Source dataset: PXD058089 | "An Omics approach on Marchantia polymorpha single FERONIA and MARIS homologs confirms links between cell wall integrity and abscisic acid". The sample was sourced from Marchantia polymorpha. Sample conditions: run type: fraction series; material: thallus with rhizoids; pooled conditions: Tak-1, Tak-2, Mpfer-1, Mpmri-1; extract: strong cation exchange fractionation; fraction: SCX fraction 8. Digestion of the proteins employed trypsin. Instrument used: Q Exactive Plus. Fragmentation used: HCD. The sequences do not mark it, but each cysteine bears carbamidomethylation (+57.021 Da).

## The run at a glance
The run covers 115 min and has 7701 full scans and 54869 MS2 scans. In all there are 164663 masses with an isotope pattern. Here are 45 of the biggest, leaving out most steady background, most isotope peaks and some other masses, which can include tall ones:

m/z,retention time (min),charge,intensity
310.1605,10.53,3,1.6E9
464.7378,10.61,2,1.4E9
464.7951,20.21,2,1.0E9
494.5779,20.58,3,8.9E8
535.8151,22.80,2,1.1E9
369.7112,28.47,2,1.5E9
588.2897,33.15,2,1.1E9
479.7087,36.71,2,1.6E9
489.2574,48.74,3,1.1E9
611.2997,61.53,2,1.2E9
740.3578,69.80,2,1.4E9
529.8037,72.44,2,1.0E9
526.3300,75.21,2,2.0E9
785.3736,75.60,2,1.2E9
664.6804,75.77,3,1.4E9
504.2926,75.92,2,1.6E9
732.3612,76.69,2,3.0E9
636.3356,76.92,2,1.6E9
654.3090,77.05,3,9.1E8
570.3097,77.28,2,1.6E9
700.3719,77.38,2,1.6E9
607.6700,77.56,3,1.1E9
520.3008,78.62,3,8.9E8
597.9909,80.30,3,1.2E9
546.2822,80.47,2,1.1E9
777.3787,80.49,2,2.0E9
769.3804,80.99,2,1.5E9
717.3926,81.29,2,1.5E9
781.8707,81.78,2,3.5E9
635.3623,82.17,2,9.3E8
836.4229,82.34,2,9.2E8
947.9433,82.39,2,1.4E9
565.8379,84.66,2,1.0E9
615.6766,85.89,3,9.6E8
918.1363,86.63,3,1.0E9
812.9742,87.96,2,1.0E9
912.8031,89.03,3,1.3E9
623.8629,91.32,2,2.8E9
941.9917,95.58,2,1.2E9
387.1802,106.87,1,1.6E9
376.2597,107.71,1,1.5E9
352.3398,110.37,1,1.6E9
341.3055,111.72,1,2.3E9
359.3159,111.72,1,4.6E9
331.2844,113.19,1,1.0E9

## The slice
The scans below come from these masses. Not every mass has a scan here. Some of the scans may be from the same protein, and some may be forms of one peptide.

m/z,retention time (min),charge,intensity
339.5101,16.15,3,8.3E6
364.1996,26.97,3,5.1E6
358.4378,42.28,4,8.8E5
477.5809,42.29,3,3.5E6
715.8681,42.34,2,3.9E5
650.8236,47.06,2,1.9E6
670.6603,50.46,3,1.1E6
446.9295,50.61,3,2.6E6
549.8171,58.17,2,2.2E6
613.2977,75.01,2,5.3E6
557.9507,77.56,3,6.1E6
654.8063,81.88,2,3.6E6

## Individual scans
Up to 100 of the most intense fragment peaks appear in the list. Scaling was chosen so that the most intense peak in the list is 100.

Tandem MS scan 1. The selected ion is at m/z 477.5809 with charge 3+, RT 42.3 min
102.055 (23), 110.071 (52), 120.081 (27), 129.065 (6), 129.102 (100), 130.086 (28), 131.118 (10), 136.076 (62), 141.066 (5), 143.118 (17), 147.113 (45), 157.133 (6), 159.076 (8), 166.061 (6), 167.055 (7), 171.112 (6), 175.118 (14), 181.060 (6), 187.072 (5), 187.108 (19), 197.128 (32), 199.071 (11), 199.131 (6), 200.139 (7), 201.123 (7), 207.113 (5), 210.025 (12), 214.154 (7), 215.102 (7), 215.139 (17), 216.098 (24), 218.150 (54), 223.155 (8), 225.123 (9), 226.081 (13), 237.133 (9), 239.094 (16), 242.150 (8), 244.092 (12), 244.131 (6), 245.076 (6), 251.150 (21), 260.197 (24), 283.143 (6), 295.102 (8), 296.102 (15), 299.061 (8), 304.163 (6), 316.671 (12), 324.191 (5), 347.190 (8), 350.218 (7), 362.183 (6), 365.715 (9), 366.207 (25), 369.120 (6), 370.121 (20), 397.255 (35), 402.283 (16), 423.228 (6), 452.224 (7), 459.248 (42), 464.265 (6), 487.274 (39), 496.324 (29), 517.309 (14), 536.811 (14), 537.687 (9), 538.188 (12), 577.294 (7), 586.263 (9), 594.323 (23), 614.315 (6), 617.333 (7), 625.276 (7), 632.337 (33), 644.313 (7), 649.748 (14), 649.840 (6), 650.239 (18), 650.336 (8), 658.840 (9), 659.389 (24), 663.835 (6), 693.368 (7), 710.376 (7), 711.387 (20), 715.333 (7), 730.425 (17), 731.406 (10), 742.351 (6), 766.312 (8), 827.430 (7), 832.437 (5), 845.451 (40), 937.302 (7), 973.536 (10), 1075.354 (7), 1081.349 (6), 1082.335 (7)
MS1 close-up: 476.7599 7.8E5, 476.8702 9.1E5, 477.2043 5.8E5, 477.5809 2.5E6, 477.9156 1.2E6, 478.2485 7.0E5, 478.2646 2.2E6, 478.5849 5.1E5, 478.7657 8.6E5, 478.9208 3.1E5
Best candidate: NEDVKDAYVHLK - secure, 99%
Protein: Armadillo repeat-containing domain-containing protein (AXG93_154s2120, A0A176VLV8)
Annotated peaks: imm. E 102.055, imm. H 110.071, y1-H2O+ 129.102, y1-NH3+ 130.086, imm. Y 136.076, y1+ 147.113, y3++ 199.131, a2+ 216.098, b2-H2O+ 226.081, b2+ 244.092, y2+ 260.197, internal VHL 350.218, y6++ 365.715, y3+ 397.255, y7++ 423.228, y8++ 487.274, y4+ 496.324, y9++ 536.811, y10++ 594.323, y11-H2O++ 649.840, y11-NH3++ 650.336, y11++ 658.840, y5+ 659.389, y6+ 730.425, y7-H2O+ 827.430, y7+ 845.451, y8+ 973.536

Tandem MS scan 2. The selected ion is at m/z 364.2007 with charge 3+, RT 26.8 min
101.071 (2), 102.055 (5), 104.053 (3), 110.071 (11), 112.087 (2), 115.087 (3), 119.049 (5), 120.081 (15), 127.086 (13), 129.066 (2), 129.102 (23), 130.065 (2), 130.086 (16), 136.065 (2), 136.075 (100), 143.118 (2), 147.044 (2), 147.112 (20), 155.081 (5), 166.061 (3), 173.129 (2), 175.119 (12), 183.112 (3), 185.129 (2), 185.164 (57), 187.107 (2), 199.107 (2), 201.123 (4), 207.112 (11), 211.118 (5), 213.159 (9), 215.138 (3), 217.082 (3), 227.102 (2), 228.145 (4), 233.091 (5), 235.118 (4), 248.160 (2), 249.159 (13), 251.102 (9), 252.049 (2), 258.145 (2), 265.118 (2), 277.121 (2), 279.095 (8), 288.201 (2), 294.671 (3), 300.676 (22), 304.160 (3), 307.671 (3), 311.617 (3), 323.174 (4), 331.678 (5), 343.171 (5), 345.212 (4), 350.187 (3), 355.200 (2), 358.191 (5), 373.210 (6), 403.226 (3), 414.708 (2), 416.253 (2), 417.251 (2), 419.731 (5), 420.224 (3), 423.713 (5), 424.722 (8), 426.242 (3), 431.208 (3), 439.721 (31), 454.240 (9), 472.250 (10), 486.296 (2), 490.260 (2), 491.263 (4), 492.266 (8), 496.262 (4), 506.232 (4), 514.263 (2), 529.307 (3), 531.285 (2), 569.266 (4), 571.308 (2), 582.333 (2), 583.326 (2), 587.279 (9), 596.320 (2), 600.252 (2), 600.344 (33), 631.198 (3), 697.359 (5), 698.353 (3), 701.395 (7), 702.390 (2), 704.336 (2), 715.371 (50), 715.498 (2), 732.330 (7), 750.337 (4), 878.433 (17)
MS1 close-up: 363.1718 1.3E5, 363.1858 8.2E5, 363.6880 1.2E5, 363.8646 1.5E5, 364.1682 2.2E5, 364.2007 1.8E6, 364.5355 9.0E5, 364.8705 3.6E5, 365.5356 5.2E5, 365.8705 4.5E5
Best candidate: VIYDARPEK - secure, 99%
Protein: dual-specificity kinase (Mp_5g08240, A0AAF6BG66)
Annotated peaks: imm. E 102.055, imm. R-NH3 112.087, y1-H2O+ 129.102, y1-NH3+ 130.086, imm. Y 136.075, y1+ 147.112, a2+ 185.164, y3++ 187.107, internal PE-CO 199.107, b2+ 213.159, internal PE 227.102, internal AR 228.145, internal YD-CO 251.102, y2-H2O+ 258.145, internal YD 279.095, y5++ 300.676, internal DAR 343.171, y3-H2O+ 355.200, y6++ 358.191, y3+ 373.210, y7-NH3++ 431.208, y7++ 439.721, internal ARPE 454.240, y8++ 496.262, internal YDAR 506.232, y4+ 529.307, y5-H2O+ 582.333, y5+ 600.344, y6-H2O+ 697.359, y6+ 715.371, y7+ 878.433

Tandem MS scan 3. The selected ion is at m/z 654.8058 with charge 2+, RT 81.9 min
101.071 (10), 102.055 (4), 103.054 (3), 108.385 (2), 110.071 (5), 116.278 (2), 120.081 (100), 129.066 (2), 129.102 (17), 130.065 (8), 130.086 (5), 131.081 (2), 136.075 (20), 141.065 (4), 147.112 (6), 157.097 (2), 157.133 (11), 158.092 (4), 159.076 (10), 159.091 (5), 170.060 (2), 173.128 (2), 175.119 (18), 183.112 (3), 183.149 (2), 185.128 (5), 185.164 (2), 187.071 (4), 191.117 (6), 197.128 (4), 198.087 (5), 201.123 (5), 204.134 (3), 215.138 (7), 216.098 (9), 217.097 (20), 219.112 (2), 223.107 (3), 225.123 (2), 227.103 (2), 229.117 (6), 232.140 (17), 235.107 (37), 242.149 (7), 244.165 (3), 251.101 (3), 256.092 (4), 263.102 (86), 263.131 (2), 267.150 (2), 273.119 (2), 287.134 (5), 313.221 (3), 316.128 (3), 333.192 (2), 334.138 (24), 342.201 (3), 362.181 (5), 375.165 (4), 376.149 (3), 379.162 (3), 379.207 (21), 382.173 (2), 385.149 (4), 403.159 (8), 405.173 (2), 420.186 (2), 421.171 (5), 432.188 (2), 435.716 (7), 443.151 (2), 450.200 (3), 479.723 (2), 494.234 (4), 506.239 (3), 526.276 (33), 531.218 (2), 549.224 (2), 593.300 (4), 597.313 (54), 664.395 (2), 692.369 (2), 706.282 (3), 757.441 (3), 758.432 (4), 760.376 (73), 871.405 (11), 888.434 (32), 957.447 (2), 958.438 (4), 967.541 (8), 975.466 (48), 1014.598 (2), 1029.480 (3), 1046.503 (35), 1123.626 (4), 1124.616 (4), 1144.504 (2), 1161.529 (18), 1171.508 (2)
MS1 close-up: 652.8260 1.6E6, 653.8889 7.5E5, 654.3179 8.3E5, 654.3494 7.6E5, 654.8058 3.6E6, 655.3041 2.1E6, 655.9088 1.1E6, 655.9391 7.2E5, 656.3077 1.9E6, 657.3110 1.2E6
Best candidate: FDASQYAFFGR - secure, 99%
Protein: mRNA decay factor PAT1 domain-containing protein (Mp_4g14040, A0AAF6B9Q4)
Annotated peaks: imm. Q 101.071, imm. F 120.081, internal AS-CO 131.081, imm. Y 136.075, internal AS-H2O 141.065, y1-NH3+ 158.092, internal AS 159.076, y1+ 175.119, internal DA 187.071, internal AF-CO 191.117, internal SQ-H2O 198.087, internal SQ 216.098, internal AF 219.112, y2+ 232.140, a2+ 235.107, b2+ 263.102, internal ASQ 287.134, b3-H2O+ 316.128, b3+ 334.138, y3-NH3+ 362.181, internal SQY 379.162, y3+ 379.207, internal YAF 382.173, b4-H2O+ 403.159, b4+ 421.171, internal ASQY 450.200, y8-NH3++ 479.723, y4+ 526.276, b5-H2O+ 531.218, b5+ 549.224, y5+ 597.313, y6+ 760.376, y7-NH3+ 871.405, y7+ 888.434, y8-H2O+ 957.447, y8-NH3+ 958.438, y8+ 975.466, y9-NH3+ 1029.480, y9+ 1046.503, y10-NH3+ 1144.504, y10+ 1161.529

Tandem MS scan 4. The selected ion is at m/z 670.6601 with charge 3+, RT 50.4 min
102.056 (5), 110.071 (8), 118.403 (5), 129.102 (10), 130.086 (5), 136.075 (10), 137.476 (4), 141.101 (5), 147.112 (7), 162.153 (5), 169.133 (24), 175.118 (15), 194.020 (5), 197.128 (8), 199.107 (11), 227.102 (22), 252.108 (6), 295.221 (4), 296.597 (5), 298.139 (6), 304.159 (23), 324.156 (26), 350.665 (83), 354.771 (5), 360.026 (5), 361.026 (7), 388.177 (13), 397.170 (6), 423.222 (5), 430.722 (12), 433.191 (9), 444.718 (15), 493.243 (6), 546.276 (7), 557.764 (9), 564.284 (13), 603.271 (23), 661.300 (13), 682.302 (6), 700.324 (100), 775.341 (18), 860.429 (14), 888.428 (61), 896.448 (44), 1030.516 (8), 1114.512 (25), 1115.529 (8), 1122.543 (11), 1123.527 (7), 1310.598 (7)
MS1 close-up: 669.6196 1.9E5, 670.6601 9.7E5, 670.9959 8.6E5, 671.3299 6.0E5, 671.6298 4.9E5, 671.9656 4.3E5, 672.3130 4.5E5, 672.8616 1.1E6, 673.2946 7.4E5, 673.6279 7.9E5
Best candidate: ASHHLDNLPEPVPPSDER - secure, 99%
Protein: mRNA decay factor PAT1 domain-containing protein (Mp_4g14040, A0AAF6B9Q4)
Annotated peaks: imm. E 102.056, imm. H 110.071, internal PV-CO 169.133, y1+ 175.118, internal PV 197.128, internal PE-CO 199.107, internal PE 227.102, y2+ 304.159, internal PEP 324.156, y6++ 350.665, b7++ 388.177, internal PPSD 397.170, internal PEPV 423.222, b4+ 433.191, b8++ 444.718, b9++ 493.243, b5+ 546.276, b10++ 557.764, y5+ 603.271, b6+ 661.300, y6-H2O+ 682.302, y6+ 700.324, b7+ 775.341, a8+ 860.429, b8+ 888.428, y8+ 896.448, b10+ 1114.512, y10+ 1122.543

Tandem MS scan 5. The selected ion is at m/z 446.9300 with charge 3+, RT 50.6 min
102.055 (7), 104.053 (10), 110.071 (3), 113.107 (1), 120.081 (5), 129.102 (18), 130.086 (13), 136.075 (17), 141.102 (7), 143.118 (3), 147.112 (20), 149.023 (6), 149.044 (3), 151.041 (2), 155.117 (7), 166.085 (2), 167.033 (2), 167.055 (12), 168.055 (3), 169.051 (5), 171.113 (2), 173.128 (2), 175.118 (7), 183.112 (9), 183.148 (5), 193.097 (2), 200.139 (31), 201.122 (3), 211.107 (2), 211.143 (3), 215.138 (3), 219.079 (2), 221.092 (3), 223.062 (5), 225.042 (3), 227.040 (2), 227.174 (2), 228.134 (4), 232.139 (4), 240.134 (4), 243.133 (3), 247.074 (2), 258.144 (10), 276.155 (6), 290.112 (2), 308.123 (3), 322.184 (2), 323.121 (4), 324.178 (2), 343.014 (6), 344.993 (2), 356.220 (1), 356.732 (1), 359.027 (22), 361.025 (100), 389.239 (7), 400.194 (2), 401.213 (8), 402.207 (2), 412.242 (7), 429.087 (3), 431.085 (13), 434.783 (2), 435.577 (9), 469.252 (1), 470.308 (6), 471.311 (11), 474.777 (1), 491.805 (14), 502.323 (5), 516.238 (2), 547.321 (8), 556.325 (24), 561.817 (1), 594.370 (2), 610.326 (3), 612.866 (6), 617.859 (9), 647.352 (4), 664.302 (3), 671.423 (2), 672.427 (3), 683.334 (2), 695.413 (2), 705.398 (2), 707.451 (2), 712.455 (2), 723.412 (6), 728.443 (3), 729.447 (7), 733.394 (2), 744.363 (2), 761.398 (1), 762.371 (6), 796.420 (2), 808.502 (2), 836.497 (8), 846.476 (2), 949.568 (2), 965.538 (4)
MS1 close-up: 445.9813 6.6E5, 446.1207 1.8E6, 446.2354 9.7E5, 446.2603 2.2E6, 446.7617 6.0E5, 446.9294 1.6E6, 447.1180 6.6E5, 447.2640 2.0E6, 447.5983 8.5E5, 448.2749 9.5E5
Best candidate: NLENRPIILEK - secure, 99%
Protein: Armadillo repeat-containing domain-containing protein (AXG93_154s2120, A0A176VLV8)
Annotated peaks: imm. E 102.055, y1-H2O+ 129.102, y1-NH3+ 130.086, y1+ 147.112, a2+ 200.139, b2-NH3+ 211.107, b2+ 228.134, y2-H2O+ 258.144, y2+ 276.155, internal ILE 356.220, y6++ 356.732, y3+ 389.239, internal ENR 400.194, y7++ 434.783, y8++ 491.805, y4+ 502.323, y9-H2O++ 547.321, y9++ 556.325, y10++ 612.866, y6+ 712.455

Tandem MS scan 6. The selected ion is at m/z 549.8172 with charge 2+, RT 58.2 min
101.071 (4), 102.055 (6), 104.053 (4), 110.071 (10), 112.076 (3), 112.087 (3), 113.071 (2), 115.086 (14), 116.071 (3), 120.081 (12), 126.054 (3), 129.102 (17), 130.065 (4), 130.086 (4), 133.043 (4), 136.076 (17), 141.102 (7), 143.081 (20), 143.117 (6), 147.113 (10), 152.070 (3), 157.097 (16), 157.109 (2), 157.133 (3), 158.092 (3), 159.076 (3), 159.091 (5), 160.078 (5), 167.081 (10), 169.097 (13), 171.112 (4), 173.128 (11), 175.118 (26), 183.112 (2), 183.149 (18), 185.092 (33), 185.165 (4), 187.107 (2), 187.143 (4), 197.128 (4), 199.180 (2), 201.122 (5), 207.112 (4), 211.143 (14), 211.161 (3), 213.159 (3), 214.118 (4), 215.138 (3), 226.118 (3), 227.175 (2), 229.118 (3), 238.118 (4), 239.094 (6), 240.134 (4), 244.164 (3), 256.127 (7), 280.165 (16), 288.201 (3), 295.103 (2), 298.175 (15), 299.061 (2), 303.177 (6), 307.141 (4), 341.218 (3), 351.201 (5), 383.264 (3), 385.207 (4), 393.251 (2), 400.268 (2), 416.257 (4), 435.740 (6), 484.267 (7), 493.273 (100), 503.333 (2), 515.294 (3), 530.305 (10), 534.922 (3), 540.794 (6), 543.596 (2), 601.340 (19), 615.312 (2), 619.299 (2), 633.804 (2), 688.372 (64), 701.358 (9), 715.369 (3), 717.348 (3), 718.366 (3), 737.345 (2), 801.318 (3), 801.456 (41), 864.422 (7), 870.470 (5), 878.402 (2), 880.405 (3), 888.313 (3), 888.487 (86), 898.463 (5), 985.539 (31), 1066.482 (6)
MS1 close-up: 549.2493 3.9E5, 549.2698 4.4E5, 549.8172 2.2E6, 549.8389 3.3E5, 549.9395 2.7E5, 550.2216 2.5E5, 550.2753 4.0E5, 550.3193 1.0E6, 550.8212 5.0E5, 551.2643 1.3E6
Best candidate: IPSLSANIQR - secure, 99%
Protein: 3'-phosphate/5'-hydroxy nucleic acid ligase (AXG93_93s1330, A0A176WT43)
Annotated peaks: imm. Q 101.071, imm. R-NH3 112.087, internal PS-CO 157.097, y1-H2O+ 157.109, y1-NH3+ 158.092, internal SA 159.076, internal PS-H2O 167.081, internal SL-CO 173.128, y1+ 175.118, internal SL-H2O 183.112, a2+ 183.149, internal PS 185.092, internal SL 201.122, b2+ 211.143, b3-H2O+ 280.165, b3+ 298.175, y2+ 303.177, internal PSLS 385.207, b4-H2O+ 393.251, y3+ 416.257, y8-H2O++ 435.740, y9-H2O++ 484.267, y9++ 493.273, y4+ 530.305, y5+ 601.340, y6+ 688.372, y7+ 801.456, y8-H2O+ 870.470, y8+ 888.487, y9+ 985.539

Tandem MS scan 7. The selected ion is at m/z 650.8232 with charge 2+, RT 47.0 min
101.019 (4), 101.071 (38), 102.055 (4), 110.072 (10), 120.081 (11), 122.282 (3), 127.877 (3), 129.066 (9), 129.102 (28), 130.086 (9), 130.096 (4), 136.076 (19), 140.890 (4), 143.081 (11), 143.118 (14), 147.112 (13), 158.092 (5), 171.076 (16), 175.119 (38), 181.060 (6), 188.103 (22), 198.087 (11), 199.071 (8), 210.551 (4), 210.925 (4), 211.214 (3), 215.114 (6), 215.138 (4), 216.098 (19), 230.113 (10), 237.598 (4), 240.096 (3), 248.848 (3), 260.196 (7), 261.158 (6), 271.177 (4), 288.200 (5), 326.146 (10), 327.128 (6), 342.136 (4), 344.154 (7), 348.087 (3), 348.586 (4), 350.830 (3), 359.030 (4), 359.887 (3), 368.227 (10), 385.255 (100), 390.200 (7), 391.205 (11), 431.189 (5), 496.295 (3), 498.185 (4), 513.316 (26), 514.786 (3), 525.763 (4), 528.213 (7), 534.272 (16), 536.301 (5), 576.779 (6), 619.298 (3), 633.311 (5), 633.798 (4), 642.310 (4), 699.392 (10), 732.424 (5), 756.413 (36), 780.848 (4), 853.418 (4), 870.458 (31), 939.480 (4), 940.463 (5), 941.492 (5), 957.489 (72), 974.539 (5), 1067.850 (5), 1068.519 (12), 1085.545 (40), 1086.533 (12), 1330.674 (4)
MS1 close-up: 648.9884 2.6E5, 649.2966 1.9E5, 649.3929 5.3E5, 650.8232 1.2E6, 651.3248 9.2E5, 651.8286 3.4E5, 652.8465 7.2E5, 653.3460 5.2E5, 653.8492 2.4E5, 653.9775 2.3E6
Best candidate: NTQSNGWQPLR - secure, 99%
Protein: mRNA decay factor PAT1 domain-containing protein (Mp_4g14040, A0AAF6B9Q4)
Annotated peaks: imm. Q 101.071, y1-NH3+ 158.092, y1+ 175.119, a2+ 188.103, b2-H2O+ 198.087, b2-NH3+ 199.071, b2+ 216.098, internal TQ 230.113, y2-NH3+ 271.177, y2+ 288.200, b3-H2O+ 326.146, b3-NH3+ 327.128, b3+ 344.154, y3-NH3+ 368.227, y3+ 385.255, b4+ 431.189, y4+ 513.316, y9-H2O++ 534.272, precursor-NH3++ 642.310, y5+ 699.392, y6+ 756.413, y7+ 870.458, y8-H2O+ 939.480, y8-NH3+ 940.463, y8+ 957.489, y9-NH3+ 1068.519, y9+ 1085.545

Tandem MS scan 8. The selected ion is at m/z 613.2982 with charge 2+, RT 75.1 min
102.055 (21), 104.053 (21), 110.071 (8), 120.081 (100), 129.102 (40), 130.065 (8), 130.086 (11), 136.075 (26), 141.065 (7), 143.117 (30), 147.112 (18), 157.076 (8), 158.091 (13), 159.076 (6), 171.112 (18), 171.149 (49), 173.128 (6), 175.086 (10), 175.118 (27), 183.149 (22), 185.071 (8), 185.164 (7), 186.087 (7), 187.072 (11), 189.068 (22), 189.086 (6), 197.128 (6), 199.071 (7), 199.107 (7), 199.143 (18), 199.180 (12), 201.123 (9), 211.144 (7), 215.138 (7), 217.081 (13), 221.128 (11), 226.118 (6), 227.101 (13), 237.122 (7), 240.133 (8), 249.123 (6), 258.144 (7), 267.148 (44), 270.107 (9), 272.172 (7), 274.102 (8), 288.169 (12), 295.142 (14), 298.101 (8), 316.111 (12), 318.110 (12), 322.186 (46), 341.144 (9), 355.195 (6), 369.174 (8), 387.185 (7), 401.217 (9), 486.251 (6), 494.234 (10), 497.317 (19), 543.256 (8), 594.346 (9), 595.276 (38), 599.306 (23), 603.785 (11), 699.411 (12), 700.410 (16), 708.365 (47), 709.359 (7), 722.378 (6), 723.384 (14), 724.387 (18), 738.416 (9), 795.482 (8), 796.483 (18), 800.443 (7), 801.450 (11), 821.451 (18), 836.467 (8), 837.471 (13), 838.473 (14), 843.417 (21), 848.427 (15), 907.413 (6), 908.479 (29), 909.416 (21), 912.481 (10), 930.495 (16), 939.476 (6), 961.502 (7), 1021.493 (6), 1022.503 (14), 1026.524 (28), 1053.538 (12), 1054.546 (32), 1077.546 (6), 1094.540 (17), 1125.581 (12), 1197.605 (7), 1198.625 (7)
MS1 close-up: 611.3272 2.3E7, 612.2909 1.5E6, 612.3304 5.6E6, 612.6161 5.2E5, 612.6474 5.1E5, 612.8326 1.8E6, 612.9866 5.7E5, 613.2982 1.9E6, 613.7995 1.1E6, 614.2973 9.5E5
Best candidate: MGESLITGDFR - secure, 99%
Protein: mRNA decay factor PAT1 domain-containing protein (Mp_4g14040, A0AAF6B9Q4)
Annotated peaks: imm. E 102.055, imm. M 104.053, imm. F 120.081, y1-NH3+ 158.091, y1+ 175.118, b2+ 189.068, internal GES 274.102, b3+ 318.110, y2+ 322.186, internal GESL 387.185, y4+ 494.234, y5+ 595.276, y6+ 708.365, y7+ 821.451, y8+ 908.479, y10+ 1094.540

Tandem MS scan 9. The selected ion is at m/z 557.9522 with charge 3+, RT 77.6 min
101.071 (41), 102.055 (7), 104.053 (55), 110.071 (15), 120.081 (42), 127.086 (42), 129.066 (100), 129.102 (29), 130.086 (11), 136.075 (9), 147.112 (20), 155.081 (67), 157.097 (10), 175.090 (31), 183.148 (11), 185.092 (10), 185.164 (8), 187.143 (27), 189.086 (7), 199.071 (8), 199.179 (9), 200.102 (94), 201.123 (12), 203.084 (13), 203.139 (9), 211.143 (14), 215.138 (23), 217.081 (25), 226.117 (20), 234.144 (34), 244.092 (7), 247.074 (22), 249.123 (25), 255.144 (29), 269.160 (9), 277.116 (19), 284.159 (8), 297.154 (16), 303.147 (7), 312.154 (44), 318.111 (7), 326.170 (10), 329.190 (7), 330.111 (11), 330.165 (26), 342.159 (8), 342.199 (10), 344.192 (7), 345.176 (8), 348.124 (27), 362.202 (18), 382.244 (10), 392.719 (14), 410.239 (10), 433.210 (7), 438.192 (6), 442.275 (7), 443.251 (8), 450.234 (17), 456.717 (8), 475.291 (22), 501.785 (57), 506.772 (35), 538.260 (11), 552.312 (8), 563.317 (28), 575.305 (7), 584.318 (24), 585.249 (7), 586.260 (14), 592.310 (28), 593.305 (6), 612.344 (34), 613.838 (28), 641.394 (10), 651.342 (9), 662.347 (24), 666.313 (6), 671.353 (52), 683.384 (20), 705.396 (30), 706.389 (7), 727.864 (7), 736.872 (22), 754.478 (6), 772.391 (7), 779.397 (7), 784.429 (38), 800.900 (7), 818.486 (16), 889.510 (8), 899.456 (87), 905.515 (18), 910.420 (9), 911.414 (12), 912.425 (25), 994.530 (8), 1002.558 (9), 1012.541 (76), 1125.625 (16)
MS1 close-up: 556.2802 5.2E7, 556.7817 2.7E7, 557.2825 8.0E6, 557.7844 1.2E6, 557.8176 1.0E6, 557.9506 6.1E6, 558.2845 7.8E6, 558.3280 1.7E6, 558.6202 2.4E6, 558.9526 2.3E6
Best candidate: AGAMDTLLDTAHLQSK - secure, 99%
Protein: Armadillo repeat-containing domain-containing protein (AXG93_154s2120, A0A176VLV8)
Annotated peaks: a2+ 101.071, imm. M 104.053, imm. H 110.071, b2+ 129.066, y1-H2O+ 129.102, y1-NH3+ 130.086, y1+ 147.112, internal AM-CO 175.090, internal TL-CO 187.143, internal DT-CO 189.086, internal DT-H2O 199.071, b3+ 200.102, internal AM 203.084, internal TL 215.138, internal DT 217.081, y2+ 234.144, internal MD 247.074, internal DTL-H2O 312.154, internal AMD 318.111, internal MDT-H2O 330.111, internal DTL 330.165, internal LLD 342.199, y3-H2O+ 344.192, y3-NH3+ 345.176, internal MDT 348.124, y3+ 362.202, y7++ 392.719, internal DTLL 443.251, y8++ 450.234, y4+ 475.291, y9++ 506.772, y10++ 563.317, y5+ 612.344, y11++ 613.838, y12-H2O++ 662.347, y12++ 671.353, y6+ 683.384, y13-H2O++ 727.864, y13++ 736.872, y14++ 772.391, y7+ 784.429, y15++ 800.900, y8+ 899.456, y9-H2O+ 994.530, y9+ 1012.541, y10+ 1125.625

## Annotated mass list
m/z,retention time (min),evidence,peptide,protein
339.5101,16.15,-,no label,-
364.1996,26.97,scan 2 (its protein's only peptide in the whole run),VIYDARPEK,dual-specificity kinase (A0AAF6BG66) (rests on one peptide)
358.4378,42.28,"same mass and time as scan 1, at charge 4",NEDVKDAYVHLK,Armadillo repeat-containing domain-containing protein (A0A176VLV8)
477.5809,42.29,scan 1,NEDVKDAYVHLK,Armadillo repeat-containing domain-containing protein (A0A176VLV8)
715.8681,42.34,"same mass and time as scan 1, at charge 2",NEDVKDAYVHLK,Armadillo repeat-containing domain-containing protein (A0A176VLV8)
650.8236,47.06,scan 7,NTQSNGWQPLR,mRNA decay factor PAT1 domain-containing protein (A0AAF6B9Q4)
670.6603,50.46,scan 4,ASHHLDNLPEPVPPSDER,mRNA decay factor PAT1 domain-containing protein (A0AAF6B9Q4)
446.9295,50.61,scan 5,NLENRPIILEK,Armadillo repeat-containing domain-containing protein (A0A176VLV8)
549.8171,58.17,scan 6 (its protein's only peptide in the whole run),IPSLSANIQR,3'-phosphate/5'-hydroxy nucleic acid ligase (A0A176WT43) (rests on one peptide)
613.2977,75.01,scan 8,MGESLITGDFR,mRNA decay factor PAT1 domain-containing protein (A0AAF6B9Q4)
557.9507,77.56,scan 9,AGAMDTLLDTAHLQSK,Armadillo repeat-containing domain-containing protein (A0A176VLV8)
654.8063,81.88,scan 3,FDASQYAFFGR,mRNA decay factor PAT1 domain-containing protein (A0AAF6B9Q4)

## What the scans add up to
- Scans 1, 5 and 9: 3 peptides of Armadillo repeat-containing domain-containing protein (AXG93_154s2120, A0A176VLV8). These scans cover residues 215-226, 278-293 and 444-454 of its 488 residues.
- Scans 3, 4, 7 and 8: 4 peptides of mRNA decay factor PAT1 domain-containing protein (Mp_4g14040, A0AAF6B9Q4). These scans cover residues 22-50, 396-406 and 434-444 of its 881 residues.